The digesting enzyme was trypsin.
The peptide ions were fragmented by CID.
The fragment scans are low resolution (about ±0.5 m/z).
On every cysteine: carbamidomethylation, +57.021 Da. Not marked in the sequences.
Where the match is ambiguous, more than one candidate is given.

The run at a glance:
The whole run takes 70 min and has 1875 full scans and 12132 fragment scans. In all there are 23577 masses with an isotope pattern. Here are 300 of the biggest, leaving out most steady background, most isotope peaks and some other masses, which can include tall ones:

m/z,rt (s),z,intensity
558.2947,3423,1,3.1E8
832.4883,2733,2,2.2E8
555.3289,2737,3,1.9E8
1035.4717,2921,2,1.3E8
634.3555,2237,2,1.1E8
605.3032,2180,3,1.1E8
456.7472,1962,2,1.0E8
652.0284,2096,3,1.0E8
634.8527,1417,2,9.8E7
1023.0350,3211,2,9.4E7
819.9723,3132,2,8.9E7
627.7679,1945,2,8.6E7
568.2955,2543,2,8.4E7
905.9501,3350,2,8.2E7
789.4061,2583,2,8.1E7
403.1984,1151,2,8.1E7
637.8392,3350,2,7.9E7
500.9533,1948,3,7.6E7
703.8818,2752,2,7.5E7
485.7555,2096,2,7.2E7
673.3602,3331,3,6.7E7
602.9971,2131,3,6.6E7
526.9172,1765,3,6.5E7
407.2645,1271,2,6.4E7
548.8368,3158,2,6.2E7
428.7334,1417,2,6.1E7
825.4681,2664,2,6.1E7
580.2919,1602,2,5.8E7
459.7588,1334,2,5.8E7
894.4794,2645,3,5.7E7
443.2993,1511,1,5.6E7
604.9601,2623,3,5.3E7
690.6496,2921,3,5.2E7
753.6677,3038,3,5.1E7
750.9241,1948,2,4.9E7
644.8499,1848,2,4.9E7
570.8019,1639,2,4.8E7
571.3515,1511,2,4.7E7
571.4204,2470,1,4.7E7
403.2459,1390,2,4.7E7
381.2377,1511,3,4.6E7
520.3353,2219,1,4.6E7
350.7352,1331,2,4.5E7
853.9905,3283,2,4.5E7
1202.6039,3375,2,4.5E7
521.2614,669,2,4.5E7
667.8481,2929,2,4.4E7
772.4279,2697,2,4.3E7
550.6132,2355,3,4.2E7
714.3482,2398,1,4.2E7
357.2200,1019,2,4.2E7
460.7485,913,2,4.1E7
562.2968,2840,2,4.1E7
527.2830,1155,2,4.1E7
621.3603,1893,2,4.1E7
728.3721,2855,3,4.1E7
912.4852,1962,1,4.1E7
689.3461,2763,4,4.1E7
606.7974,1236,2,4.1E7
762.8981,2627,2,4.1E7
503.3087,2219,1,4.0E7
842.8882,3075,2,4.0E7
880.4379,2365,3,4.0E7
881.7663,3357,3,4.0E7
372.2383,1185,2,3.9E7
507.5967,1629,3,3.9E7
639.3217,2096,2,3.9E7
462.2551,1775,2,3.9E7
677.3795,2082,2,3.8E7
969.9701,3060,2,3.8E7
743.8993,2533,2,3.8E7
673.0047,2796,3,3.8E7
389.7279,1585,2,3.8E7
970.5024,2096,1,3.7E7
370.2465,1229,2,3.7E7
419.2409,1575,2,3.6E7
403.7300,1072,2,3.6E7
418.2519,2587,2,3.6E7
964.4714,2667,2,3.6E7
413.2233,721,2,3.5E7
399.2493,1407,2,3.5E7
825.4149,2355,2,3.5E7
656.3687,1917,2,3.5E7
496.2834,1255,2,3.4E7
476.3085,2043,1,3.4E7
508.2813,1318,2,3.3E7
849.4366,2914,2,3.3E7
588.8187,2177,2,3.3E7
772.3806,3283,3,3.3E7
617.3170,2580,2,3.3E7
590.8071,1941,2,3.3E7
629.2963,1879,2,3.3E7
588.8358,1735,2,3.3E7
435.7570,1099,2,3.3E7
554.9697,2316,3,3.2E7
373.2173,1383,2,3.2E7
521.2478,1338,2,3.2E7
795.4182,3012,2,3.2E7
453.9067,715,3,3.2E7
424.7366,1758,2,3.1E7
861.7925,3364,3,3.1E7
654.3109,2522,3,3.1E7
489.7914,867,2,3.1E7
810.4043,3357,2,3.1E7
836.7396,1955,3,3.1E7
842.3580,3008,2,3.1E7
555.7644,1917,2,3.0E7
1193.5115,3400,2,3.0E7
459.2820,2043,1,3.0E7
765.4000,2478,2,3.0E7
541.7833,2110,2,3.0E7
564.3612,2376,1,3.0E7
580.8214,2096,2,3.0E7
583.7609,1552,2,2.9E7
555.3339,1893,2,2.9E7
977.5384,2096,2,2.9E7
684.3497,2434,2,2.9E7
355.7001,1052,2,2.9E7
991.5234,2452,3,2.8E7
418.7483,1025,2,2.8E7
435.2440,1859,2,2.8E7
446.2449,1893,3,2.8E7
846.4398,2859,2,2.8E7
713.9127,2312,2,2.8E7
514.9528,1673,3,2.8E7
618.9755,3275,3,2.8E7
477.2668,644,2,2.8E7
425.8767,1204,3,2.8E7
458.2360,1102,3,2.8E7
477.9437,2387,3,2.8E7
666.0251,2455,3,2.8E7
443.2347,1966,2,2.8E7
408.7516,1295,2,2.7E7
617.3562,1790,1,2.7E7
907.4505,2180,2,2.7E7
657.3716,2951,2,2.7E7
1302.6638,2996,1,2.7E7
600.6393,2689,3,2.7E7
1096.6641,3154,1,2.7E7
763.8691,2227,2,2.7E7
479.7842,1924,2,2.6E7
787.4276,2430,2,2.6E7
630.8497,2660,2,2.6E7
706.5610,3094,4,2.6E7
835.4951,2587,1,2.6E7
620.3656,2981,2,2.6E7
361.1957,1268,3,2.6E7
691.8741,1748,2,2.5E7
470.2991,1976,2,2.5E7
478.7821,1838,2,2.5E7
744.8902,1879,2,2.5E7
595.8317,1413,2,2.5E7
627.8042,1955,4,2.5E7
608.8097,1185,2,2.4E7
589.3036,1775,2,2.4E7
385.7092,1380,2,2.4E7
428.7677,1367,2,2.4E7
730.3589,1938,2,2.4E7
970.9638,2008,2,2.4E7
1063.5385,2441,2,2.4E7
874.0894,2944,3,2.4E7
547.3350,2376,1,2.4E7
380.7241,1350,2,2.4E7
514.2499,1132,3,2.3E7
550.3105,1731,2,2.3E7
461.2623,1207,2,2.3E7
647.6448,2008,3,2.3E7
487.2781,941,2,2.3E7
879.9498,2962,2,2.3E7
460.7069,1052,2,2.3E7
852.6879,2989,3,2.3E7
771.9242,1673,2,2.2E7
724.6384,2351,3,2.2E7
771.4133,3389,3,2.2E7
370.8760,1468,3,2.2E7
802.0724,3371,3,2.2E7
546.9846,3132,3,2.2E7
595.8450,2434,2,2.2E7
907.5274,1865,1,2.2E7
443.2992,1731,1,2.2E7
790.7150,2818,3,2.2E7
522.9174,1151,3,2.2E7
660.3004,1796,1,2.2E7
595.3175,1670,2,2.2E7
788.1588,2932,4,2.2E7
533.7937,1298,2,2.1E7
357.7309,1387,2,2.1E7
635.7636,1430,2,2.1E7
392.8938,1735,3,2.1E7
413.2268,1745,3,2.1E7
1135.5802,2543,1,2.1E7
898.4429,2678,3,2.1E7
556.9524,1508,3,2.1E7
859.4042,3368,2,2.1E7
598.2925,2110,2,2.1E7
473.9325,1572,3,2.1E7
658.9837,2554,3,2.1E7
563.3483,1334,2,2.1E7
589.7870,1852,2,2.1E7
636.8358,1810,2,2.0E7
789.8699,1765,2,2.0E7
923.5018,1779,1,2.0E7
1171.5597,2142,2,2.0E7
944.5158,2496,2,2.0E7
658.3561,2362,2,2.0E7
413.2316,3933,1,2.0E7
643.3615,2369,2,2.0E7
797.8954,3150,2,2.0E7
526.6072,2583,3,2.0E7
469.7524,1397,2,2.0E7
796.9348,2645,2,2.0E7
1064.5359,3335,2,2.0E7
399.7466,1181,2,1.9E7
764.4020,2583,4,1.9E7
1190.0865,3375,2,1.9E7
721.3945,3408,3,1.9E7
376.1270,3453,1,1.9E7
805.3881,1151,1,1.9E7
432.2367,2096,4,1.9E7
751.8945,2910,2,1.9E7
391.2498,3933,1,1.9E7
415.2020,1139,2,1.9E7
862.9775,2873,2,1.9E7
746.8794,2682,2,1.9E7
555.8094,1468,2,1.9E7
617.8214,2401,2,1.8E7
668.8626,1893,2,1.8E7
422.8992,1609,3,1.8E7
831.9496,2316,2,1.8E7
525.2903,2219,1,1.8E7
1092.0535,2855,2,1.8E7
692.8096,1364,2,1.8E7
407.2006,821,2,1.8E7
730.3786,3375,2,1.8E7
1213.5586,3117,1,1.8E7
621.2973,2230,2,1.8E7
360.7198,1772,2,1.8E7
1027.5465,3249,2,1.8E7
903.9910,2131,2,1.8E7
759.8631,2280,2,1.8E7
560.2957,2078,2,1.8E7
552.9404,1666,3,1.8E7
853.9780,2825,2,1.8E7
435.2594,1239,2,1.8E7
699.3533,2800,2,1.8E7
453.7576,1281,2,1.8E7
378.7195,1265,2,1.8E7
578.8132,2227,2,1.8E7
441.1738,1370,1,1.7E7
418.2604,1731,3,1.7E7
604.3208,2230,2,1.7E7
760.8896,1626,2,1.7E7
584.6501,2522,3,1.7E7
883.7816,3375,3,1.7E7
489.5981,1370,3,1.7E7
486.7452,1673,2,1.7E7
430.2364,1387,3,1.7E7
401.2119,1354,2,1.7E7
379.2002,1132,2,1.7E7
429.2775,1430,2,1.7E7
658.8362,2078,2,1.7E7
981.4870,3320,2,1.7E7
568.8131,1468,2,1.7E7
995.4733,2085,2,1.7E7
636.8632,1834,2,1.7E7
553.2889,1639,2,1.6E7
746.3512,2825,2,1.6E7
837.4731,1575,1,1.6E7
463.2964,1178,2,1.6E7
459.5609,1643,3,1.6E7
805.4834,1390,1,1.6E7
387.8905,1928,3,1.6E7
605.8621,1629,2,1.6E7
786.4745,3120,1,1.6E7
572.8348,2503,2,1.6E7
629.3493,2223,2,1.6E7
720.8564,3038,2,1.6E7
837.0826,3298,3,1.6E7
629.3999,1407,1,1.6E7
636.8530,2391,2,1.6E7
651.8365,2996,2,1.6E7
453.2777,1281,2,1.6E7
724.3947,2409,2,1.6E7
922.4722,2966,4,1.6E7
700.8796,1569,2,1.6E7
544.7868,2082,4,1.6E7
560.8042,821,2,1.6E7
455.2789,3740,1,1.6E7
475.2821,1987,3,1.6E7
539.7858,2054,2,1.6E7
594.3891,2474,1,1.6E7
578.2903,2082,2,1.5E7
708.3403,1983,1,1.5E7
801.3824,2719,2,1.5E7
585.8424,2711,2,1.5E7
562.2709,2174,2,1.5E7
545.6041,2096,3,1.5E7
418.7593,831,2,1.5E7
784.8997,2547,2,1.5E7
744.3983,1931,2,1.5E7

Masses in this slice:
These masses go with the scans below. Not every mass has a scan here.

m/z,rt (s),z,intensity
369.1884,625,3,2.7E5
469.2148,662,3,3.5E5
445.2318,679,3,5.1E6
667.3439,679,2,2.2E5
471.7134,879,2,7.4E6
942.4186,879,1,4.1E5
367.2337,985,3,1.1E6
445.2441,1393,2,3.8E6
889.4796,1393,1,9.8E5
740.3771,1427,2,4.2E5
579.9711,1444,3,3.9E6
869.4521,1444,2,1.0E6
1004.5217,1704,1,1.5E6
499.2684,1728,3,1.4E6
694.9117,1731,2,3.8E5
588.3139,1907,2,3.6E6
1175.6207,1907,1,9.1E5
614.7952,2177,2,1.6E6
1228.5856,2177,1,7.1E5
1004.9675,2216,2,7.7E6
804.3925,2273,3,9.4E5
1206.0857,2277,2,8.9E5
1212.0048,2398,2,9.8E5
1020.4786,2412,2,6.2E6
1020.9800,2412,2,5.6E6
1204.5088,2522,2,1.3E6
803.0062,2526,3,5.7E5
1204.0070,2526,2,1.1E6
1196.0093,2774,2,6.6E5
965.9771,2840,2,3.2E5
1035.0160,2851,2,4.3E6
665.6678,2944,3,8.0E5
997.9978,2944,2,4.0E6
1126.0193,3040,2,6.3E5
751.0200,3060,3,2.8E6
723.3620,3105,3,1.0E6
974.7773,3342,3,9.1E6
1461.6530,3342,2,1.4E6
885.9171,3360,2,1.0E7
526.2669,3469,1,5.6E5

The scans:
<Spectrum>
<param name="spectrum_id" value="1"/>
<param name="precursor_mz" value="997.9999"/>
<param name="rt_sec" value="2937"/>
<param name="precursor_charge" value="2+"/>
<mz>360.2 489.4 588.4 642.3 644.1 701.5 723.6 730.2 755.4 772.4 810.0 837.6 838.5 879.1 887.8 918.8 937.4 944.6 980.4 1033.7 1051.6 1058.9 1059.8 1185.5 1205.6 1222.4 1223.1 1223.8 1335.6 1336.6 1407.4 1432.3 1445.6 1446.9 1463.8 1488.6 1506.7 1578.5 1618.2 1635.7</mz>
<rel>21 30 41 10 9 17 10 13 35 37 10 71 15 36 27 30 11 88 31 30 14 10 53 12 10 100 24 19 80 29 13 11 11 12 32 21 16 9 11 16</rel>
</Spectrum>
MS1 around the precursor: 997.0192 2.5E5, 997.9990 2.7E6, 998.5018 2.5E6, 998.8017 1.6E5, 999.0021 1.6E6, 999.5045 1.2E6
Assigned peaks: {"360.2": "y(3) +NAR", "489.4": "y(4) +E", "588.4": "y(5) +V", "701.5": "y(6) +I", "772.4": "y(7) +A", "944.6": "y(9) +GD", "1059.8": "y(10) +D", "1222.4": "y(11) +Y", "1335.6": "y(12) +L", "1463.8": "y(13) +Q", "837.6": "y(15)++ +PL", "1051.6": "b(9)", "1223.8": "b(11) +GD", "1506.7": "b(14) +AIV", "1635.7": "b(15) +E", "1446.9": "y(13)-NH3", "723.6": "y(13)-H2O++", "879.1": "y(16)-H2O++", "642.3": "b(6)-H2O", "1033.7": "b(9)-H2O", "755.4": "b(7)-H2O or y(7)-NH3", "887.8": "y(8) or y(16)++", "1205.6": "b(11)-H2O or y(11)-NH3", "1336.6": "y(12) 13C"}
Shortlist:
1. YGTPLQLYDGDAIVENAR	almost certain

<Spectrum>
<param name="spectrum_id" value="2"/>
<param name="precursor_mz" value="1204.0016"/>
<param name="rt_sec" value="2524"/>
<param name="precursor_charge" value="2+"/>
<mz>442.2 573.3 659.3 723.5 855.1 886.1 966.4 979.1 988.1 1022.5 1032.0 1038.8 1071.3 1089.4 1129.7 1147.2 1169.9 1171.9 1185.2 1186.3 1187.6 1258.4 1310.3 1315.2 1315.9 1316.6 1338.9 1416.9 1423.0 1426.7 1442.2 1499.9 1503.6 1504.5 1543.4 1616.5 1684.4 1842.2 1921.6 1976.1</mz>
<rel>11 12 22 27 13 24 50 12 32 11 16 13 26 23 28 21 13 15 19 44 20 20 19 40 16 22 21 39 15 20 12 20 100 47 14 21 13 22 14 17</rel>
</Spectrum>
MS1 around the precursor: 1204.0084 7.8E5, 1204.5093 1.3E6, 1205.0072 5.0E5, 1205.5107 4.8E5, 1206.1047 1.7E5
Assigned peaks: {"723.5": "y(6)", "966.4": "y(8) +GW", "1258.4": "y(10) +EY", "1315.2": "y(11) +G", "1416.9": "y(12) +T", "1503.6": "y(13) +S", "1616.5": "y(14) +L", "988.1": "y(17)++ +PCT", "1089.4": "y(19)++ +DS", "979.1": "y(17)-H2O++", "1022.5": "y(18)-H2O++", "1129.7": "y(9) or y(20)-H2O++", "1504.5": "y(13) 13C"}
Shortlist:
1. MVDSPCTLSTGEYGWSANM(ox)ER	almost certain

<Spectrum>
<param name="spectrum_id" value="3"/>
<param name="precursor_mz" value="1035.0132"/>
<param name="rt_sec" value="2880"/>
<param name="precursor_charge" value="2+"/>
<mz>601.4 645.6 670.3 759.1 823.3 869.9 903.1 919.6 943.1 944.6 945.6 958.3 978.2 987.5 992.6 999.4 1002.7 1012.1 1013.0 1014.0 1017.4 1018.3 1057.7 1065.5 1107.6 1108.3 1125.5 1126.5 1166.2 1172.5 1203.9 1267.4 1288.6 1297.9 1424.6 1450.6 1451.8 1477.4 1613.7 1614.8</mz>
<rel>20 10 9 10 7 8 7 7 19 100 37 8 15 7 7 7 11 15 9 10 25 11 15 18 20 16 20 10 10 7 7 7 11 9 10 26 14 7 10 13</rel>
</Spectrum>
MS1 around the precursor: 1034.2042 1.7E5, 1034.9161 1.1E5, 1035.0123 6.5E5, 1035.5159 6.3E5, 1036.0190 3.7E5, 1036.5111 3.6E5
Assigned peaks: {"944.6": "y(9)", "1057.7": "y(10) +L", "1172.5": "y(11) +D", "1450.6": "y(13) +YD", "1613.7": "y(14) +Y", "943.1": "y(17)++ +SAL", "1125.5": "b(10)", "1424.6": "b(13) +PTT", "601.4": "b(6)-H2O", "1107.6": "b(10)-H2O", "945.6": "y(9) 13C", "1126.5": "b(10) 13C", "1451.8": "y(13) 13C"}
Shortlist:
1. LASALYYDDLPTTGNELGR	highly likely

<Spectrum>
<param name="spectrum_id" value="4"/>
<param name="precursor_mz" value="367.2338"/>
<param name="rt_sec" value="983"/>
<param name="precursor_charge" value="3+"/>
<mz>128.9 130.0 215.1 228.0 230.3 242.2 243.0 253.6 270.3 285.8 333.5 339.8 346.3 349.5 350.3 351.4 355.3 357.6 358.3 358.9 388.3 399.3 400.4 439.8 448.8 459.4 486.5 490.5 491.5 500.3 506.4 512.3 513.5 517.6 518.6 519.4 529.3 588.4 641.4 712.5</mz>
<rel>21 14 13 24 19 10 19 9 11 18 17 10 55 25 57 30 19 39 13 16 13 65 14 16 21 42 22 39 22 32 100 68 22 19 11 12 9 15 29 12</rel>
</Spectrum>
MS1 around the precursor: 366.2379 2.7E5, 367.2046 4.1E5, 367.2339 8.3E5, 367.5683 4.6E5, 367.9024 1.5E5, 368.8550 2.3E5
Assigned peaks: {"388.3": "y(3) +LKK", "459.4": "y(4) +A", "230.3": "y(4)++", "588.4": "y(5) +E", "270.3": "b(2) +RI", "399.3": "b(3) +E", "512.3": "b(4) +L", "641.4": "b(5) +E", "712.5": "b(6) +A", "242.2": "a(2)", "400.4": "b(3) 13C", "513.5": "b(4) 13C"}
Shortlist:
1. RIELEALKK	almost certain

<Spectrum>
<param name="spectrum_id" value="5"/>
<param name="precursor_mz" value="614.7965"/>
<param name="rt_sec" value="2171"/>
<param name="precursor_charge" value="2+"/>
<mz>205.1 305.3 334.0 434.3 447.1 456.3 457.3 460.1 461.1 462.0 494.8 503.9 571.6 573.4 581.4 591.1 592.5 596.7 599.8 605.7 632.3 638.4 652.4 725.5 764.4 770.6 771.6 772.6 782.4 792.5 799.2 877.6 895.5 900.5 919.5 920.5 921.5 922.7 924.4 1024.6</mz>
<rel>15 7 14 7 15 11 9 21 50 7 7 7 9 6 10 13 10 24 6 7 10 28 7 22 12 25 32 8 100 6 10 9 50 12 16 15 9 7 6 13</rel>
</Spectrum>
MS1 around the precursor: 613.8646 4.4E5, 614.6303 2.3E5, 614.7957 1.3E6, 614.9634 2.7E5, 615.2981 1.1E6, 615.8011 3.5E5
Assigned peaks: {"305.3": "y(3) +GTK", "434.3": "y(4) +E", "581.4": "y(5) +F", "638.4": "y(6) +G", "725.5": "y(7) +S", "782.4": "y(8) +G", "895.5": "y(9) +I", "1024.6": "y(10) +E", "205.1": "b(2) +GF", "334.0": "b(3) +E", "447.1": "b(4) +I", "591.1": "b(6) +GS", "924.4": "b(9) +GFE", "764.4": "y(8)-H2O", "877.6": "y(9)-H2O", "503.9": "y(10)-H2O++", "573.4": "b(6)-H2O"}
Shortlist:
1. GFEIGSGFEGTK	almost certain

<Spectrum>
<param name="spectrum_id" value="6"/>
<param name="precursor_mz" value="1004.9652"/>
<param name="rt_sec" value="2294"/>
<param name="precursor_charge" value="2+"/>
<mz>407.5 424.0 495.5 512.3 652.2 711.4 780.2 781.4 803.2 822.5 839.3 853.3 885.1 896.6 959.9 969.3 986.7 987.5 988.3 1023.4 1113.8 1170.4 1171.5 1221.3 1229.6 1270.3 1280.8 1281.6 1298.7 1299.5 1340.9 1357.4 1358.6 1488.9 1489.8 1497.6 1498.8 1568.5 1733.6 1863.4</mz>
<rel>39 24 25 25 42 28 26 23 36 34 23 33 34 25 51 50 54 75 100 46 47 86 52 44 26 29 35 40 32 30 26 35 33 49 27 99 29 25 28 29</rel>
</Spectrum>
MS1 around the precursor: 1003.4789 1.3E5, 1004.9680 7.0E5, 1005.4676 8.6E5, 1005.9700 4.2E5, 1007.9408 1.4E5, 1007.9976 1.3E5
Assigned peaks: none made
Shortlist: unidentified

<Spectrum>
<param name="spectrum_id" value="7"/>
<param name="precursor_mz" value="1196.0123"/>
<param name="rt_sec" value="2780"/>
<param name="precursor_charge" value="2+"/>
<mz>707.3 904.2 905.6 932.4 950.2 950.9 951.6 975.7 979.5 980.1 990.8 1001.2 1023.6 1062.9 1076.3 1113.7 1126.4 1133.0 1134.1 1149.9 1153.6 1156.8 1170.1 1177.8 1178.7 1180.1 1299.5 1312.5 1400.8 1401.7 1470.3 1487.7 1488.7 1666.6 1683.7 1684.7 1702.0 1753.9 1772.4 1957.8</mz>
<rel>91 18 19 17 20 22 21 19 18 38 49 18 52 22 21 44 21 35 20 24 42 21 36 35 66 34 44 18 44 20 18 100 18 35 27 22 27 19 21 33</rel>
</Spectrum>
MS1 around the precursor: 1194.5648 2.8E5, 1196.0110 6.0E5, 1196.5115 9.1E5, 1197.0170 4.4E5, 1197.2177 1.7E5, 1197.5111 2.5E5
Compared with scan 2, this peptide measures about 15.98 Da lighter. Moved by the same mass, divided by the ion's charge: that scan's y(6) to 707.3, y(11) to 1299.5, y(12) to 1400.8, y(13) to 1487.7, y(17)++ to 980.1.
Assigned peaks: {"707.3": "y(6)", "1113.7": "y(9) +YGW", "1299.5": "y(11) +GE", "1400.8": "y(12) +T", "1487.7": "y(13) +S", "1702.0": "y(15) +TL", "980.1": "y(17)++ +PC", "1023.6": "y(18)++ +S", "904.2": "b(8)", "1149.9": "b(11) +STG", "1753.9": "b(16)-H2O", "1401.7": "y(12) 13C", "1488.7": "y(13) 13C"}
Shortlist:
1. MVDSPCTLSTGEYGWSANMER	almost certain

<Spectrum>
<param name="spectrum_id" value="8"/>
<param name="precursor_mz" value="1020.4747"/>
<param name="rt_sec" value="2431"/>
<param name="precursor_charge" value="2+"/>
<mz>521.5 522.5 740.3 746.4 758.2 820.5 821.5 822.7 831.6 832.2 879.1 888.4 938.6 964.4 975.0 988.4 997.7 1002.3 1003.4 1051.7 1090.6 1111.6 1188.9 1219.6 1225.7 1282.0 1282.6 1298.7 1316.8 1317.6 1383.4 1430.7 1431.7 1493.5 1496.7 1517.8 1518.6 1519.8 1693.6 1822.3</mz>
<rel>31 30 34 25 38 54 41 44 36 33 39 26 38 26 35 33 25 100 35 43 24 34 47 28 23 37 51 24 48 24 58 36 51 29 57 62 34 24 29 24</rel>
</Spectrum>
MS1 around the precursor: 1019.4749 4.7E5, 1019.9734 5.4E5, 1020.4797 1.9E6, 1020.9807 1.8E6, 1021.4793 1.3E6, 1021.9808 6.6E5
Assigned peaks: {"746.4": "y(7)", "964.4": "y(9) +MS", "1111.6": "y(10) +M(ox)", "1225.7": "y(11) +N", "1282.6": "y(12) +G", "1383.4": "y(13) +T", "1496.7": "y(14) +L", "758.2": "b(7)", "1493.5": "b(14)", "1693.6": "b(16) +EA"}
Shortlist:
1. AMELVLTGNM(ox)MSAQEAEAK	highly likely
2. AMELVLTGNMM(ox)SAQEAEAK	less likely

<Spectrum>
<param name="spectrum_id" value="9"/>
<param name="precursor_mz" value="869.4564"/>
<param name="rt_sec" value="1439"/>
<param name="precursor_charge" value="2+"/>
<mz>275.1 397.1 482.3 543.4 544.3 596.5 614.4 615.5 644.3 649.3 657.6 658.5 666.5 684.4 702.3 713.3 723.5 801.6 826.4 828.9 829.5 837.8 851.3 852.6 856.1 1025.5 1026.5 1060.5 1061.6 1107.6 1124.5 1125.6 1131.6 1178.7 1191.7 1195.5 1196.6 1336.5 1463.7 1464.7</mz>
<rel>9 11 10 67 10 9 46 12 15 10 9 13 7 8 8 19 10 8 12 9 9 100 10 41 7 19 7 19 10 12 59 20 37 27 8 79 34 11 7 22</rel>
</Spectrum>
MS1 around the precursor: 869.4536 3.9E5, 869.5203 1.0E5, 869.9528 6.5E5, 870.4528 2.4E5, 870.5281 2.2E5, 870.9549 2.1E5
Assigned peaks: {"543.4": "y(5)", "614.4": "y(6) +A", "713.3": "y(7) +V", "826.4": "y(8) +I", "1191.7": "y(11) +HNN", "596.5": "y(11)++", "684.4": "b(6)", "1025.5": "b(9) +NNI", "1124.5": "b(10) +V", "1195.5": "b(11) +A", "666.5": "b(13)-H2O++", "544.3": "y(5) 13C", "615.5": "y(6) 13C", "1026.5": "b(9) 13C", "1125.6": "b(10) 13C", "1196.6": "b(11) 13C"}
Shortlist:
1. SALM(ox)QHNNIVAPGIEK	highly likely

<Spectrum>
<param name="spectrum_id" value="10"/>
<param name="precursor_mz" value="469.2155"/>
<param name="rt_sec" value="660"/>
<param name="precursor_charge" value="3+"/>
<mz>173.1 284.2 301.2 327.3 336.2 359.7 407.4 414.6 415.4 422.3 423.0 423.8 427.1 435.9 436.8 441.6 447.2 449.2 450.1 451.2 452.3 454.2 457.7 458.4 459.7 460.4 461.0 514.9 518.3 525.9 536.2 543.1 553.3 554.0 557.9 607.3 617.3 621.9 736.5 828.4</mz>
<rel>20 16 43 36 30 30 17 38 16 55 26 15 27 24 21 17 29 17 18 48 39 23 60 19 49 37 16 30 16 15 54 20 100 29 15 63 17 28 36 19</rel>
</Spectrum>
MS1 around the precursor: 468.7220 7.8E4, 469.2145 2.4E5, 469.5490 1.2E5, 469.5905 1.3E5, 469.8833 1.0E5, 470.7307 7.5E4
Assigned peaks: {"407.4": "y(4)", "536.2": "y(5) +E", "607.3": "y(6) +A", "553.3": "y(10)++", "621.9": "y(11)++ +H", "301.2": "b(2) +YH", "543.1": "b(4) +LE", "336.2": "b(5)++ +Q", "435.9": "b(7)++ +QA", "518.3": "y(5)-H2O"}
Shortlist:
1. YHLEQQAEHGGH	almost certain

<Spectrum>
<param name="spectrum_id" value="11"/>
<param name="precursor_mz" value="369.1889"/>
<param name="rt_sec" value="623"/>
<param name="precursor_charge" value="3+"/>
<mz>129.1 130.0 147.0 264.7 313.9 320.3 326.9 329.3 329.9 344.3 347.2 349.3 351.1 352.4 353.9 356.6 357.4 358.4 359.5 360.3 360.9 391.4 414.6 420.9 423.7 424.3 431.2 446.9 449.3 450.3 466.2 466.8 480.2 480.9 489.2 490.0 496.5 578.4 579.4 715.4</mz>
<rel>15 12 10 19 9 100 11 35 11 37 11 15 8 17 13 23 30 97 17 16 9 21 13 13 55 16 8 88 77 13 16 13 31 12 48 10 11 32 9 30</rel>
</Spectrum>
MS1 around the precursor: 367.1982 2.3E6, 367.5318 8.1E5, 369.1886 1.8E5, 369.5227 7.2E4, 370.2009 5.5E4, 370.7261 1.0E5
Assigned peaks: {"391.4": "y(3) +MLK", "264.7": "y(4)++ +H", "329.3": "y(5)++ +E", "320.3": "b(2) +RY", "449.3": "b(3) +E", "578.4": "b(4) +E", "715.4": "b(5) +H", "358.4": "b(5)++", "423.7": "b(6)++ +M", "480.2": "b(7)++ +L", "431.2": "b(3)-H2O", "349.3": "b(5)-H2O++", "129.1": "a(1) or y(1)-H2O", "450.3": "b(3) 13C", "579.4": "b(4) 13C"}
Shortlist:
1. RYEEHMLK	almost certain

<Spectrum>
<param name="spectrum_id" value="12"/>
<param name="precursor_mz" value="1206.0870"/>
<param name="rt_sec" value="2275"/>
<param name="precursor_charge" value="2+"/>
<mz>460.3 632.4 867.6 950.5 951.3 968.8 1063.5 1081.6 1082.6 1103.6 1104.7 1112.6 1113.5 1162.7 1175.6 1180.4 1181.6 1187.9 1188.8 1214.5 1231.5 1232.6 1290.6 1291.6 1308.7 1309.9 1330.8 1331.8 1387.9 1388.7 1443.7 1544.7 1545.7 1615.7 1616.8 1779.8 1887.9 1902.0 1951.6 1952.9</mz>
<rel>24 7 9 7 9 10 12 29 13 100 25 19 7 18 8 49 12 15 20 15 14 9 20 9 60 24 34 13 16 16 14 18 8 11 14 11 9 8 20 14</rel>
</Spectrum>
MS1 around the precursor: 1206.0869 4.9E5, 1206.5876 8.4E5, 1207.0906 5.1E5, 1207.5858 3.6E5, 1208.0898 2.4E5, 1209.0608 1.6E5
Assigned peaks: {"460.3": "y(4)", "632.4": "y(6) +GD", "1103.6": "y(10)", "1231.5": "y(11) +Q", "1330.8": "y(12) +V", "1443.7": "y(13) +I", "1544.7": "y(14) +T", "1615.7": "y(15) +A", "1887.9": "y(18) +SGQ", "867.6": "b(9)", "1081.6": "b(11) +TI", "1180.4": "b(12) +V", "1308.7": "b(13) +Q", "1779.8": "b(17)", "1214.5": "y(11)-NH3", "950.5": "b(10)-H2O", "951.3": "b(10)-NH3", "1063.5": "b(11)-H2O", "1162.7": "b(12)-H2O", "1290.6": "b(13)-H2O", "1082.6": "b(11) 13C", "1104.7": "y(10) 13C", "1181.6": "b(12) 13C", "1232.6": "y(11) 13C", "1291.6": "b(13)-H2O 13C", "1331.8": "y(12) 13C", "1545.7": "y(14) 13C"}
Shortlist:
1. HTDVASGQATIVQPCTLGDLGDR	highly likely

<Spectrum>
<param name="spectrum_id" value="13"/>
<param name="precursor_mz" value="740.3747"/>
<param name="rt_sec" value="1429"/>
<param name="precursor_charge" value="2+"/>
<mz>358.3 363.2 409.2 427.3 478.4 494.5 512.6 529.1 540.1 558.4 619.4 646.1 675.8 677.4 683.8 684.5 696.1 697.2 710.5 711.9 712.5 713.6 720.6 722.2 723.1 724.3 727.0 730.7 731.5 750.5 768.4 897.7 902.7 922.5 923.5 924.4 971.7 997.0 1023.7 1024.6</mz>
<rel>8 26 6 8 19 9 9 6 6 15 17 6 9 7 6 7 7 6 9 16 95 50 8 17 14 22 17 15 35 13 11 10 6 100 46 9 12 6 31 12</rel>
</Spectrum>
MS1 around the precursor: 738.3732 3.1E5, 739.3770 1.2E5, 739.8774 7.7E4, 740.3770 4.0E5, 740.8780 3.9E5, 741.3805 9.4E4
Assigned peaks: {"363.2": "y(3) +STR", "478.4": "y(4) +D", "712.5": "y(6) +PH", "922.5": "y(8) +PI", "1023.7": "y(9) +T", "512.6": "y(9)++", "619.4": "y(11)++ +DV", "683.8": "y(12)++ +E", "358.3": "b(3) +IED", "558.4": "b(5) +VT", "768.4": "b(7) +PI", "750.5": "b(7)-H2O", "731.5": "precursor-H2O++", "713.6": "y(6) 13C", "923.5": "y(8) 13C", "1024.6": "y(9) 13C"}
Shortlist:
1. IEDVTPIPHDSTR	almost certain

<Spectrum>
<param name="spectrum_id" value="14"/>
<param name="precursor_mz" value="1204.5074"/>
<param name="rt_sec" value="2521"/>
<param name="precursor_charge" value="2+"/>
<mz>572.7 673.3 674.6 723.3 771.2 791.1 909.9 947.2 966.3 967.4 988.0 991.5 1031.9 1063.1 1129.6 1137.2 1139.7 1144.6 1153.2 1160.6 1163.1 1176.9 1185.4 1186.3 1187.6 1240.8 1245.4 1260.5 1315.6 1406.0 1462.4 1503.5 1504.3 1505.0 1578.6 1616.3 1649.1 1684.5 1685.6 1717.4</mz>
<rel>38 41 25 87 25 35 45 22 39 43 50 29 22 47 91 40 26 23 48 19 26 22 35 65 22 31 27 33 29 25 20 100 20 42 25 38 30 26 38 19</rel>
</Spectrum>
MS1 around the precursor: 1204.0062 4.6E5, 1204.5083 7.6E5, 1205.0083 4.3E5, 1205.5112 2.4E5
Assigned peaks: {"723.3": "y(6)", "966.3": "y(8) +GW", "1129.6": "y(9) +Y", "1315.6": "y(11) +GE", "1503.5": "y(13) +ST", "1717.4": "y(15) +TL", "988.0": "y(17)++ +PC", "1031.9": "y(18)++ +S", "791.1": "b(7)", "991.5": "b(9) +LS", "1684.5": "b(15)", "1260.5": "b(12)-H2O"}
Shortlist:
1. MVDSPCTLSTGEYGWSANM(ox)ER selected as M+1	almost certain

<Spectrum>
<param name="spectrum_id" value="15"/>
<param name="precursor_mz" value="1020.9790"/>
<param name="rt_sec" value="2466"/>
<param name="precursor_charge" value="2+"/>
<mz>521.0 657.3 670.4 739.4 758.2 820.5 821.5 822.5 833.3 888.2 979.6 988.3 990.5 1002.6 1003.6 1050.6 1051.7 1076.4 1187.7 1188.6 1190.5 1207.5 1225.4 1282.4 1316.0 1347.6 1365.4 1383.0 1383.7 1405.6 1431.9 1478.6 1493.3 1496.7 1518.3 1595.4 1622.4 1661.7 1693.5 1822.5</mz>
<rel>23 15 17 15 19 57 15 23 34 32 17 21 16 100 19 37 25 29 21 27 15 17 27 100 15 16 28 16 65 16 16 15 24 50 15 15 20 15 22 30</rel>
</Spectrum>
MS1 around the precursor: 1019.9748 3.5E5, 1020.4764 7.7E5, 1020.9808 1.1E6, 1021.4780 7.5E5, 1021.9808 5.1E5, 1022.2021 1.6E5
Assigned peaks: {"833.3": "y(8)", "1225.4": "y(11) +NM(ox)M", "1282.4": "y(12) +G", "1383.7": "y(13) +T", "1496.7": "y(14) +L", "1595.4": "y(15) +V", "657.3": "b(6)", "758.2": "b(7) +T", "1076.4": "b(10) +GNM(ox)", "1207.5": "b(11) +M", "1365.4": "b(13) +SA", "1493.3": "b(14) +Q", "1622.4": "b(15) +E", "1693.5": "b(16) +A", "1822.5": "b(17) +E", "1478.6": "y(14)-H2O", "1190.5": "b(11)-NH3", "1347.6": "b(13)-H2O"}
Shortlist:
1. AMELVLTGNM(ox)MSAQEAEAK selected as M+1	more likely than not
2. AMELVLTGNMM(ox)SAQEAEAK selected as M+1	less likely

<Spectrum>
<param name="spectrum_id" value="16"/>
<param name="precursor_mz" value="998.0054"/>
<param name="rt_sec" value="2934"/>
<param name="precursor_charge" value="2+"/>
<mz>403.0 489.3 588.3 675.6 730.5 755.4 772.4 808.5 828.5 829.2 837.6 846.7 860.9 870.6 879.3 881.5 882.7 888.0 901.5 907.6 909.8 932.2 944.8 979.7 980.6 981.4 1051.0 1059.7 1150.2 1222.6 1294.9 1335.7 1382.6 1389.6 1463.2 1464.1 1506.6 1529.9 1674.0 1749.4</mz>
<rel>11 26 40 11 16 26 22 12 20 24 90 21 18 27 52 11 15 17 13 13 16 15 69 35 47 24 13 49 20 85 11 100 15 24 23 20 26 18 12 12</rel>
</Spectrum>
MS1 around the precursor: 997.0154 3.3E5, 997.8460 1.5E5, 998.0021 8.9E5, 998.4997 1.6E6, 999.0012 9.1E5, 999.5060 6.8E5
Same precursor as scan 1 and at about the same time. The peaks in common include that scan's y(4), y(5), y(7), y(9), y(10), y(11), y(12) and y(15)++.
Assigned peaks: {"489.3": "y(4)", "588.3": "y(5) +V", "772.4": "y(7) +AI", "944.8": "y(9) +GD", "1059.7": "y(10) +D", "1222.6": "y(11) +Y", "1335.7": "y(12) +L", "1674.0": "y(15) +PLQ", "837.6": "y(15)++", "888.0": "y(16)++ +T", "1294.9": "b(12)", "1506.6": "b(14) +IV", "870.6": "y(8)-NH3", "828.5": "y(15)-H2O++", "907.6": "y(17)-H2O++", "1389.6": "b(13)-H2O", "755.4": "b(7)-H2O or y(7)-NH3"}
Shortlist:
1. YGTPLQLYDGDAIVENAR	highly likely

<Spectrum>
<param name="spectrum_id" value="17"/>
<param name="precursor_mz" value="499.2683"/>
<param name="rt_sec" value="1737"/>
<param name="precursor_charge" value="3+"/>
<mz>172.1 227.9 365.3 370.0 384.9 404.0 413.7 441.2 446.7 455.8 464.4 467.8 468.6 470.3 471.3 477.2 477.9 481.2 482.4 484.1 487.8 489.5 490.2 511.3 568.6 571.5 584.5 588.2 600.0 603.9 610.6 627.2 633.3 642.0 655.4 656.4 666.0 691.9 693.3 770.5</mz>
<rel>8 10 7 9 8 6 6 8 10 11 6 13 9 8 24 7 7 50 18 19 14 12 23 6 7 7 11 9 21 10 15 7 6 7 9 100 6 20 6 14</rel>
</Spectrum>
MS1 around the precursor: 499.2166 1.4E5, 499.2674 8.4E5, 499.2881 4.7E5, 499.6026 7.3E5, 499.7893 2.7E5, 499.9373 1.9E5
Assigned peaks: none made
Shortlist: none found

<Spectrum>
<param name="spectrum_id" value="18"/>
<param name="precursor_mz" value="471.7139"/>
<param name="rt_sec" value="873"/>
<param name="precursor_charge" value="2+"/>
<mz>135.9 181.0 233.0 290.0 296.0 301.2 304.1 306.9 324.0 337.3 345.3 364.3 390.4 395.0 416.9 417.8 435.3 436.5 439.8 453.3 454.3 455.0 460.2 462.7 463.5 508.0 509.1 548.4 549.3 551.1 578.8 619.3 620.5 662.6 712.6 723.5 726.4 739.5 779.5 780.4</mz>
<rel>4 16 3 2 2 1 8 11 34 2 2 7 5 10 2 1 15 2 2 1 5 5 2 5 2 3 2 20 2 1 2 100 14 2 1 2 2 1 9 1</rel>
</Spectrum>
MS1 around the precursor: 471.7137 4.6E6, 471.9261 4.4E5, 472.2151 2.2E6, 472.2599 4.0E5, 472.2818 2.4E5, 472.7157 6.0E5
Assigned peaks: {"364.3": "y(3) +CGK", "435.3": "y(4) +A", "548.4": "y(5) +L", "619.3": "y(6) +A", "779.5": "y(7) +C", "390.4": "y(7)++", "324.0": "b(2) +YC", "395.0": "b(3) +A", "462.7": "precursor-H2O++", "549.3": "y(5) 13C", "620.5": "y(6) 13C", "780.4": "y(7) 13C"}
Shortlist:
1. YCALACGK	almost certain

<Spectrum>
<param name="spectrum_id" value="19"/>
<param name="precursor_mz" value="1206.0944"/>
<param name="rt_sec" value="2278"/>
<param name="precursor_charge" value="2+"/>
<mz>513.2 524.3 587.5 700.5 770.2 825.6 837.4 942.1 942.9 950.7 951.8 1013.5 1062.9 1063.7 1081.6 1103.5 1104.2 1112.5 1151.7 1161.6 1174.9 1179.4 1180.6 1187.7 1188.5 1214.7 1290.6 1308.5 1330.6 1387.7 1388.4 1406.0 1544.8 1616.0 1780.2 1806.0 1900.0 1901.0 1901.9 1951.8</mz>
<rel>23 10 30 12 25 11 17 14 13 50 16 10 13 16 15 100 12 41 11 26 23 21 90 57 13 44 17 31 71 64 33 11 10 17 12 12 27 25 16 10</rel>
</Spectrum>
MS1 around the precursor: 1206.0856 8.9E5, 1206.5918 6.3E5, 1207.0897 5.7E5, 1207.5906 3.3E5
Same precursor as scan 12 and at about the same time. The peaks in common include scan 12's b(11), b(12), b(13), y(10), y(12), y(14) and y(15).
Assigned peaks: {"1103.5": "y(10)", "1330.6": "y(12) +VQ", "1544.8": "y(14) +TI", "1616.0": "y(15) +A", "524.3": "b(5)", "1081.6": "b(11)", "1180.6": "b(12) +V", "1308.5": "b(13) +Q", "1951.8": "b(19)", "1290.6": "b(13)-H2O", "1387.7": "b(14)-H2O"}
Shortlist:
1. HTDVASGQATIVQPCTLGDLGDR	highly likely

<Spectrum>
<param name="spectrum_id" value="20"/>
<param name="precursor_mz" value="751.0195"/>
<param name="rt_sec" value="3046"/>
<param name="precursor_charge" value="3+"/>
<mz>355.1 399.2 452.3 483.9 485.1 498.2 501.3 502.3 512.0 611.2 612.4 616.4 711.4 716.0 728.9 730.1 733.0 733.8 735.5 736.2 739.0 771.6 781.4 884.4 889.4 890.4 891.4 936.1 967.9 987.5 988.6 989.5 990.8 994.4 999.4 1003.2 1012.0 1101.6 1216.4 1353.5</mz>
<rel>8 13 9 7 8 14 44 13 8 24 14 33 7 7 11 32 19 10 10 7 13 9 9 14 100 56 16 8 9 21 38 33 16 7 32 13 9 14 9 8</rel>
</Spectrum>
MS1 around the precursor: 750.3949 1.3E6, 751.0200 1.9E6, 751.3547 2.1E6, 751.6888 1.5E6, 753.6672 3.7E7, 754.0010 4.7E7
Assigned peaks: {"616.4": "y(6)", "781.4": "y(15)++", "1012.0": "y(19)++", "967.9": "b(18)++", "771.6": "b(7)-H2O", "994.4": "b(19)-H2O++", "1003.2": "y(19)-H2O++ or b(19)++"}
Shortlist:
1. DLYANIVM(ox)SGGSTM(ox)YEGLAAR	about even

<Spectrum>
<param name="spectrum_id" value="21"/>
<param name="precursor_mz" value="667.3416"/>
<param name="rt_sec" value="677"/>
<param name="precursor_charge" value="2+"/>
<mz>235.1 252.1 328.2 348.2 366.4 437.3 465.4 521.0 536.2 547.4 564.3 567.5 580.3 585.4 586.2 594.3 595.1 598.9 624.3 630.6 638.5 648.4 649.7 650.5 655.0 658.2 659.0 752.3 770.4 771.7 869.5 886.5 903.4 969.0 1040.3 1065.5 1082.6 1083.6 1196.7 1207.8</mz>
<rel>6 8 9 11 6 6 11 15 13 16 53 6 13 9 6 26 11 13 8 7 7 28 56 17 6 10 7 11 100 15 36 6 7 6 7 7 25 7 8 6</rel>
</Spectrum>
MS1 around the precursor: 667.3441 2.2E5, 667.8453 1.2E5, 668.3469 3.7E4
Assigned peaks: {"770.4": "y(6)", "869.5": "y(7) +V", "1082.6": "y(9) +NV", "1196.7": "y(10) +N", "598.9": "y(10)++", "252.1": "b(2) +HN", "366.4": "b(3) +N", "564.3": "b(5) +VV", "903.4": "b(8) +PNQ", "521.0": "b(9)++ +H", "594.3": "b(10)++ +F", "752.3": "y(6)-H2O", "1065.5": "y(9)-NH3", "235.1": "b(2)-NH3", "348.2": "b(3)-H2O", "886.5": "b(8)-NH3", "585.4": "b(10)-H2O++", "437.3": "a(4)", "658.2": "precursor-H2O++", "1083.6": "y(9) 13C"}
Shortlist:
1. HNNVVPNQHFK	almost certain

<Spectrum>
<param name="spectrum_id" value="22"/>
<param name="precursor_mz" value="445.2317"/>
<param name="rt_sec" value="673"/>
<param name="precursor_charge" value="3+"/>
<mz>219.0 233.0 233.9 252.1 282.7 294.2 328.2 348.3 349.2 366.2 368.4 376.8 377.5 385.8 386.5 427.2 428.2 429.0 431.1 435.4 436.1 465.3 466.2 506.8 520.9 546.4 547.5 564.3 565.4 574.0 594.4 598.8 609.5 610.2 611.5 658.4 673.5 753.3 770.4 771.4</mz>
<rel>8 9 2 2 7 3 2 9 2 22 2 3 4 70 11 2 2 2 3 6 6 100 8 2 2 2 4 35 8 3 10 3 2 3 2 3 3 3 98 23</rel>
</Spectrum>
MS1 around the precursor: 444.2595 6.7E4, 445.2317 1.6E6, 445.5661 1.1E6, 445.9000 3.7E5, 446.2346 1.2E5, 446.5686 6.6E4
The same neutral mass as scan 21, at another charge and at about the same time. Shared peaks include scan 21's b(2), b(3), b(5), b(10)++, y(6) and y(10)++.
Assigned peaks: {"294.2": "y(2) +FK", "673.5": "y(5) +NQH", "770.4": "y(6) +P", "385.8": "y(6)++", "435.4": "y(7)++ +V", "598.8": "y(10)++ +NNV", "252.1": "b(2) +HN", "366.2": "b(3) +N", "465.3": "b(4) +V", "233.0": "b(4)++", "564.3": "b(5) +V", "282.7": "b(5)++", "594.4": "b(10)++", "466.2": "b(4) 13C", "565.4": "b(5) 13C", "771.4": "y(6) 13C"}
Shortlist:
1. HNNVVPNQHFK	almost certain

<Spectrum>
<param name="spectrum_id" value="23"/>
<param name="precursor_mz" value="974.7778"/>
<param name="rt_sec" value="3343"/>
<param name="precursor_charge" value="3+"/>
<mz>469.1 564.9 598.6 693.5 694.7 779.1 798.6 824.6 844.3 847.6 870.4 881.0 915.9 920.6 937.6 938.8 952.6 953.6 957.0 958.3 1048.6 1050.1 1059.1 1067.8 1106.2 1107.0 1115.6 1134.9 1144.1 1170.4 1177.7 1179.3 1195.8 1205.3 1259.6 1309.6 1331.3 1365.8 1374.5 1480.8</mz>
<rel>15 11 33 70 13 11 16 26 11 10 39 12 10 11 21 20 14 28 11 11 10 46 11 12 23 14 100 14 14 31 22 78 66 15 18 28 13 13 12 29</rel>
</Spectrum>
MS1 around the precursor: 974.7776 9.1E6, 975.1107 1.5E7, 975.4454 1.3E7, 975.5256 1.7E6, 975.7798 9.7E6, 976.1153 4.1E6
Assigned peaks: {"693.5": "y(6)", "824.6": "y(7) +M", "1309.6": "y(11)", "844.3": "y(14)++ +DVY", "1050.1": "b(18)++", "1115.6": "b(19)++ +M", "1144.1": "b(20)++ +G", "1048.6": "y(9)-H2O", "1177.7": "y(10)-NH3", "798.6": "b(14)-H2O++", "1365.8": "b(24)-H2O++", "937.6": "y(8) or b(9)", "1259.6": "b(22)++ or y(21)-H2O++", "694.7": "y(6) 13C"}
Shortlist:
1. AIDSIQHDGLWDVYDKEIMGACTER	highly likely

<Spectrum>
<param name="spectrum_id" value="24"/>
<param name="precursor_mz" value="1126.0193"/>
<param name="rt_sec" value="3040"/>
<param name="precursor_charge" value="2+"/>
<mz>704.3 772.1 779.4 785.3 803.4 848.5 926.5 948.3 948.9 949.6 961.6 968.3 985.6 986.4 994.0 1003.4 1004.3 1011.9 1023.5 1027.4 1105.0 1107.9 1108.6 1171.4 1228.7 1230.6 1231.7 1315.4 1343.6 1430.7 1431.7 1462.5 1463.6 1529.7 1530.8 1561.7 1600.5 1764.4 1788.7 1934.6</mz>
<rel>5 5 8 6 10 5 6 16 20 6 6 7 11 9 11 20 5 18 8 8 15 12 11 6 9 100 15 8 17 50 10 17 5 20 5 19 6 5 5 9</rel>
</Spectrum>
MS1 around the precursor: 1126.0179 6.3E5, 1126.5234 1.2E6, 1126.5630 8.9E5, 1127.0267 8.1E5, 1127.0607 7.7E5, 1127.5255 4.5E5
Assigned peaks: {"779.4": "y(7)", "926.5": "y(8) +M(ox)", "1027.4": "y(9) +T", "1171.4": "y(11) +GS", "1228.7": "y(12) +G", "1315.4": "y(13) +S", "1462.5": "y(14) +M(ox)", "1561.7": "y(15) +V", "1788.7": "y(17) +NI", "1011.9": "y(19)++ +YA", "1023.5": "b(9)", "1934.6": "b(18)", "1463.6": "y(14) 13C"}
Shortlist:
1. DLYANIVM(ox)SGGSTM(ox)YEGLAAR	almost certain

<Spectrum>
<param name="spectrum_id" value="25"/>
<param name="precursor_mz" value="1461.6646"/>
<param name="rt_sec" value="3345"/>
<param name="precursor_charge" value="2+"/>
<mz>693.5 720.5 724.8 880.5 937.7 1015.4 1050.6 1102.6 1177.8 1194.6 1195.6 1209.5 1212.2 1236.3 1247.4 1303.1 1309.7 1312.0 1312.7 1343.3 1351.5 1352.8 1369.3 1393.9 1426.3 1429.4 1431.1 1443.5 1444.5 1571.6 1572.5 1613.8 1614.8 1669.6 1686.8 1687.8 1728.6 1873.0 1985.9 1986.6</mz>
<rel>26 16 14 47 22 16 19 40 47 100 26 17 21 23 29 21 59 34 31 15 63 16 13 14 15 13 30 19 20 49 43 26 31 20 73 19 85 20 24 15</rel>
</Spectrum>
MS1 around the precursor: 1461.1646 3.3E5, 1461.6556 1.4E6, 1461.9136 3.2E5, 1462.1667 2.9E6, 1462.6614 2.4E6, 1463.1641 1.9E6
Assigned peaks: {"693.5": "y(6)", "1194.6": "y(10)", "1309.7": "y(11) +D", "1571.6": "y(13) +VY", "1686.8": "y(14) +D", "1873.0": "y(15) +W", "1212.2": "y(20)++", "1312.0": "y(22)++ +SI", "1426.3": "y(24)++ +ID", "880.5": "b(8)", "1050.6": "b(10) +GL", "1351.5": "b(12) +WD", "1613.8": "b(14) +VY", "1728.6": "b(15) +D", "1669.6": "y(14)-NH3", "1303.1": "y(22)-H2O++", "937.7": "b(9) or y(8)", "1985.9": "y(16) or b(17)", "1195.6": "y(10) 13C", "1572.5": "y(13) 13C", "1614.8": "b(14) 13C", "1687.8": "y(14) 13C"}
Shortlist:
1. AIDSIQHDGLWDVYDKEIMGACTER	almost certain

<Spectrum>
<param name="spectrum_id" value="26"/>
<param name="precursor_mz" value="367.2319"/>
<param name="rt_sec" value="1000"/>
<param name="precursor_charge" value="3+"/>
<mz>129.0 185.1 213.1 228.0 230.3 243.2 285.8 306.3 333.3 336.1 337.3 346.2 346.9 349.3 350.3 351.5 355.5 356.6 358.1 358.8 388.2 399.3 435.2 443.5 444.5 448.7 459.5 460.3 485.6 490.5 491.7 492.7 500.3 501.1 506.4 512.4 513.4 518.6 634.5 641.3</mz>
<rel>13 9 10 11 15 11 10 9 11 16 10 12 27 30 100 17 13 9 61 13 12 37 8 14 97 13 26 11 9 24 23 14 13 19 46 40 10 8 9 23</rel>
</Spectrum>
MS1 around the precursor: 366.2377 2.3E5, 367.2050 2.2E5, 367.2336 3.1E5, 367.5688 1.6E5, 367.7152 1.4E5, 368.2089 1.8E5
Same precursor as scan 4 and at about the same time. The peaks in common include that scan's b(3), b(4), b(5), y(3), y(4) and y(4)++.
Assigned peaks: {"388.2": "y(3) +LKK", "459.5": "y(4) +A", "230.3": "y(4)++", "399.3": "b(3) +RIE", "512.4": "b(4) +L", "641.3": "b(5) +E", "513.4": "b(4) 13C"}
Shortlist:
1. RIELEALKK	highly likely

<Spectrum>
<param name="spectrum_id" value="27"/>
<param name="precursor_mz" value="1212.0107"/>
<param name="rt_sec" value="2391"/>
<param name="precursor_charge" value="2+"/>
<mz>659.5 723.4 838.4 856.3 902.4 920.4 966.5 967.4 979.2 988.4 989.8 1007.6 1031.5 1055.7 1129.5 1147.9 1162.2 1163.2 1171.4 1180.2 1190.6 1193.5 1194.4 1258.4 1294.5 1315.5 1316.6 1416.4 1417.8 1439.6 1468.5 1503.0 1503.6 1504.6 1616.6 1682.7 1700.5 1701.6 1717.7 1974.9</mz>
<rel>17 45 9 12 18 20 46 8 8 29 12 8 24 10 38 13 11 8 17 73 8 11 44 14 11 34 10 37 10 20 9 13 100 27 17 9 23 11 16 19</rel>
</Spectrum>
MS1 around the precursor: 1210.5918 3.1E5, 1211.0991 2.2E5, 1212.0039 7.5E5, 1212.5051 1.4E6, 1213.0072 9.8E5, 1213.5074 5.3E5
Compared with scan 2, the neutral mass is about 16.02 Da heavier. Recurring here: that scan's y(6), y(8), y(10), y(11), y(12), y(13), y(14) and y(17)++.
Assigned peaks: {"723.4": "y(6)", "966.5": "y(8) +GW", "1129.5": "y(9) +Y", "1258.4": "y(10) +E", "1315.5": "y(11) +G", "1416.4": "y(12) +T", "1503.6": "y(13) +S", "1616.6": "y(14) +L", "1717.7": "y(15) +T", "1974.9": "y(17) +PC", "988.4": "y(17)++", "1031.5": "y(18)++ +S", "920.4": "b(8)", "1007.6": "b(9) +S", "1294.5": "b(12) +TGE", "1700.5": "b(15) +YGW", "902.4": "b(8)-H2O", "1439.6": "b(13)-H2O", "1682.7": "b(15)-H2O", "967.4": "y(8) 13C", "1316.6": "y(11) 13C", "1504.6": "y(13) 13C", "1701.6": "b(15) 13C"}
Shortlist:
1. M(ox)VDSPCTLSTGEYGWSANM(ox)ER	almost certain

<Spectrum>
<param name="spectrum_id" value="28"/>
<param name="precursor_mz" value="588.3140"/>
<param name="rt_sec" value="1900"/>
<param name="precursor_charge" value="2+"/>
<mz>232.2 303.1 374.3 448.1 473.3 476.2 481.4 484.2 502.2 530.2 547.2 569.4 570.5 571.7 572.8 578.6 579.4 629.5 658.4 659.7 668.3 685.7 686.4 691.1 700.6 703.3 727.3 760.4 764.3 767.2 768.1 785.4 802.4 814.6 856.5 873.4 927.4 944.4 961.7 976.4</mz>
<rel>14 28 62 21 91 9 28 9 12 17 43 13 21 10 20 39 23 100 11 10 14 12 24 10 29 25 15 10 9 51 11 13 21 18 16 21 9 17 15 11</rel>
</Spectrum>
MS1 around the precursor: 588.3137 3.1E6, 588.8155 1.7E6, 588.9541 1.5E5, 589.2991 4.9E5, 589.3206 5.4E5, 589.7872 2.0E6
Assigned peaks: {"232.2": "y(2) +GR", "303.1": "y(3) +A", "374.3": "y(4) +A", "473.3": "y(5) +V", "629.5": "y(7) +GV", "700.6": "y(8) +A", "814.6": "y(9) +N", "961.7": "y(10) +F", "481.4": "y(10)++", "476.2": "b(4)", "547.2": "b(5) +A", "703.3": "b(7) +GV", "802.4": "b(8) +V", "873.4": "b(9) +A", "686.4": "b(7)-NH3", "785.4": "b(8)-NH3", "856.5": "b(9)-NH3", "927.4": "b(10)-NH3"}
Shortlist:
1. VDFNAGVVAAGR	almost certain

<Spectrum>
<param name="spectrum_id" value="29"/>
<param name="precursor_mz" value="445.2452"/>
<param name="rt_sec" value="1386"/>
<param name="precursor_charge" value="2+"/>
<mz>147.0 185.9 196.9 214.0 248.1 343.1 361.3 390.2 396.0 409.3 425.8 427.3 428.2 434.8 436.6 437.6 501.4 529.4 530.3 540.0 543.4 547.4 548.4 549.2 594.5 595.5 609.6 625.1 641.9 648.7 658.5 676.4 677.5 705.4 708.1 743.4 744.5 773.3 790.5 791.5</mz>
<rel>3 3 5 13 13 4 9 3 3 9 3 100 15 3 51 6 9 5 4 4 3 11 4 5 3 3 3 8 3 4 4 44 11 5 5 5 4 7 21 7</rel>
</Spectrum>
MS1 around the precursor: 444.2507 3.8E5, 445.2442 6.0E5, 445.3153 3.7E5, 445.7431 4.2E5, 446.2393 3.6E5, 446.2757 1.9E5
Assigned peaks: {"248.1": "y(2) +TK", "361.3": "y(3) +L", "547.4": "y(4) +W", "676.4": "y(5) +E", "790.5": "y(6) +N", "214.0": "b(2) +VN", "343.1": "b(3) +E", "743.4": "b(6) +WLT", "658.5": "y(5)-H2O", "501.4": "a(4)", "436.6": "precursor-H2O++", "548.4": "y(4) 13C", "677.5": "y(5) 13C", "791.5": "y(6) 13C"}
Shortlist:
1. VNEWLTK	almost certain

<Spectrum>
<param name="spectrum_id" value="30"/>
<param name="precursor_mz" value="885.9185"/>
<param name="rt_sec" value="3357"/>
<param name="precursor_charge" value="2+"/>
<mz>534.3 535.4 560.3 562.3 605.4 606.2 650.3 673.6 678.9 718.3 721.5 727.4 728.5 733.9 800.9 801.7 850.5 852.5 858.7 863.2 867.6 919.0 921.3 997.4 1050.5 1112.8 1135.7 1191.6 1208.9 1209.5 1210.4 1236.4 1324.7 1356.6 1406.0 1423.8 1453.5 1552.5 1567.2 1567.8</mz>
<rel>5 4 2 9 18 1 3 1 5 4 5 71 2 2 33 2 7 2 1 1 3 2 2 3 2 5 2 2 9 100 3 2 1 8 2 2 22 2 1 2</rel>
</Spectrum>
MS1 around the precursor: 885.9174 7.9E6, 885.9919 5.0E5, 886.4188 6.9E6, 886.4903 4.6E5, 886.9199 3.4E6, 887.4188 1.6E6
Assigned peaks: {"650.3": "y(6)", "721.5": "y(7) +A", "850.5": "y(8) +E", "997.4": "y(9) +F", "1209.5": "y(11) +PD", "605.4": "y(11)++", "1356.6": "y(12) +F", "678.9": "y(12)++", "1453.5": "y(13) +P", "727.4": "y(13)++", "800.9": "y(14)++ +F", "562.3": "b(5)", "1236.4": "b(11)", "1567.8": "b(14) +TTE", "1191.6": "y(11)-H2O", "718.3": "y(13)-H2O++", "534.3": "a(5)", "1210.4": "y(11) 13C"}
Shortlist:
1. LGFPFPDFEADTTEGK	almost certain

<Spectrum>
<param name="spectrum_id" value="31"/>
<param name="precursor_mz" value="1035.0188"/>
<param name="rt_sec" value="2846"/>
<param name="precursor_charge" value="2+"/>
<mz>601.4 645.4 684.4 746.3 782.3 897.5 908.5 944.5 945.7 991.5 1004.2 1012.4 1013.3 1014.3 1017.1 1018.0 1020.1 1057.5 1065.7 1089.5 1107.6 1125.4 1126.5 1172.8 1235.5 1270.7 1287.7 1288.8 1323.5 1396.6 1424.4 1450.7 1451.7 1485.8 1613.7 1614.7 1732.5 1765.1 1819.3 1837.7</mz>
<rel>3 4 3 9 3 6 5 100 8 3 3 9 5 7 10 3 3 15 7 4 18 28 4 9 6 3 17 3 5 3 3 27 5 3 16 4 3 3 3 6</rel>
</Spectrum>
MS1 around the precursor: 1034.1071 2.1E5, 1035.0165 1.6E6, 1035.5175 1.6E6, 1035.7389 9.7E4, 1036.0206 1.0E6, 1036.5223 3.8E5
The same precursor as scan 3. Shared peaks include that scan's b(10), y(9), y(10), y(11), y(13) and y(14).
Assigned peaks: {"645.4": "y(6)", "746.3": "y(7) +T", "944.5": "y(9) +PT", "1057.5": "y(10) +L", "1172.8": "y(11) +D", "1287.7": "y(12) +D", "1450.7": "y(13) +Y", "1613.7": "y(14) +Y", "782.3": "b(7)", "897.5": "b(8) +D", "1012.4": "b(9) +D", "1125.4": "b(10) +L", "1323.5": "b(12) +PT", "1837.7": "b(17)", "601.4": "b(6)-H2O", "1107.6": "b(10)-H2O", "945.7": "y(9) 13C", "1013.3": "b(9) 13C", "1126.5": "b(10) 13C", "1288.8": "y(12) 13C", "1451.7": "y(13) 13C", "1614.7": "y(14) 13C"}
Shortlist:
1. LASALYYDDLPTTGNELGR	almost certain

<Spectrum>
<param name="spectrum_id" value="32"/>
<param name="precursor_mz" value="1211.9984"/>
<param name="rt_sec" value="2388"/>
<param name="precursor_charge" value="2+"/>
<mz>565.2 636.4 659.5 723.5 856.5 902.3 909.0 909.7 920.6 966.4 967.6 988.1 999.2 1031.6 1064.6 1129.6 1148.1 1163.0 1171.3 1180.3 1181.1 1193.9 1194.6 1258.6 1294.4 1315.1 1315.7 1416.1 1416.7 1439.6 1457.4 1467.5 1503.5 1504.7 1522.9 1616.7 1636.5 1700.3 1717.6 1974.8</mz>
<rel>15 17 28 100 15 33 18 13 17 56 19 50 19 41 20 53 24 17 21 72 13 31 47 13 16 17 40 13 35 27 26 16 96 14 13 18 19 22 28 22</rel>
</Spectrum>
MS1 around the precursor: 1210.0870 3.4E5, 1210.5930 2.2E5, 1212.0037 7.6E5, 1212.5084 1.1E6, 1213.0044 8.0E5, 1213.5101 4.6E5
Same precursor as scan 27 and at about the same time. The peaks in common include that scan's y(11), y(12), y(13), y(14), y(15), y(17), y(17)++ and y(18)++.
Assigned peaks: {"565.2": "y(4)", "636.4": "y(5) +A", "723.5": "y(6) +S", "966.4": "y(8) +GW", "1129.6": "y(9) +Y", "1258.6": "y(10) +E", "1315.7": "y(11) +G", "1416.7": "y(12) +T", "1503.5": "y(13) +S", "1616.7": "y(14) +L", "1717.6": "y(15) +T", "1974.8": "y(17) +PC", "988.1": "y(17)++", "1031.6": "y(18)++ +S", "920.6": "b(8)", "1294.4": "b(12)", "1457.4": "b(13) +Y", "902.3": "b(8)-H2O", "1439.6": "b(13)-H2O", "967.6": "y(8) 13C", "1504.7": "y(13) 13C"}
Shortlist:
1. M(ox)VDSPCTLSTGEYGWSANM(ox)ER	almost certain

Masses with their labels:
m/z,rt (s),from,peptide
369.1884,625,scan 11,RYEEHMLK
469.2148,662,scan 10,YHLEQQAEHGGH
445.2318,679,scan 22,HNNVVPNQHFK
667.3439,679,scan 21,HNNVVPNQHFK
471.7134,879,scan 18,YCALACGK
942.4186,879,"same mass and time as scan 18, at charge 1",YCALACGK
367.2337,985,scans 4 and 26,RIELEALKK
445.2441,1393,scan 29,VNEWLTK
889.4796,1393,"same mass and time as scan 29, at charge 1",VNEWLTK
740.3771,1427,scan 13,IEDVTPIPHDSTR
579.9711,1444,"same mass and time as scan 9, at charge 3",SALM(ox)QHNNIVAPGIEK
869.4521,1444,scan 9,SALM(ox)QHNNIVAPGIEK
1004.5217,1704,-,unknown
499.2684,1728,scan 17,unknown
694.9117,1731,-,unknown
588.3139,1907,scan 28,VDFNAGVVAAGR
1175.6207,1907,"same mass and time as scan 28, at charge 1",VDFNAGVVAAGR
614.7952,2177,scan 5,GFEIGSGFEGTK
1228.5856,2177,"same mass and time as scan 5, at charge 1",GFEIGSGFEGTK
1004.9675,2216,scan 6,unknown
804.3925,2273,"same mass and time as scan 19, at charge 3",HTDVASGQATIVQPCTLGDLGDR
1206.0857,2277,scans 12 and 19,HTDVASGQATIVQPCTLGDLGDR
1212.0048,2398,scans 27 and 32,M(ox)VDSPCTLSTGEYGWSANM(ox)ER
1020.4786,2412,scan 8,AMELVLTGNM(ox)MSAQEAEAK (site uncertain)
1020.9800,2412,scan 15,AMELVLTGNM(ox)MSAQEAEAK selected as M+1 (site uncertain)
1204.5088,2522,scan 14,MVDSPCTLSTGEYGWSANM(ox)ER selected as M+1
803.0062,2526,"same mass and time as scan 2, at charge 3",MVDSPCTLSTGEYGWSANM(ox)ER
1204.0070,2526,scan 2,MVDSPCTLSTGEYGWSANM(ox)ER
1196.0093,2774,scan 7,MVDSPCTLSTGEYGWSANMER
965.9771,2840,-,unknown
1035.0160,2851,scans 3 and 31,LASALYYDDLPTTGNELGR
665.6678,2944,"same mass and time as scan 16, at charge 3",YGTPLQLYDGDAIVENAR
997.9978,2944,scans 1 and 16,YGTPLQLYDGDAIVENAR
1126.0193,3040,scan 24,DLYANIVM(ox)SGGSTM(ox)YEGLAAR
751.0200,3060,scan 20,DLYANIVM(ox)SGGSTM(ox)YEGLAAR (uncertain)
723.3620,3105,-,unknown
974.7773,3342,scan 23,AIDSIQHDGLWDVYDKEIMGACTER
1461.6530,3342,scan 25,AIDSIQHDGLWDVYDKEIMGACTER
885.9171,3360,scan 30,LGFPFPDFEADTTEGK
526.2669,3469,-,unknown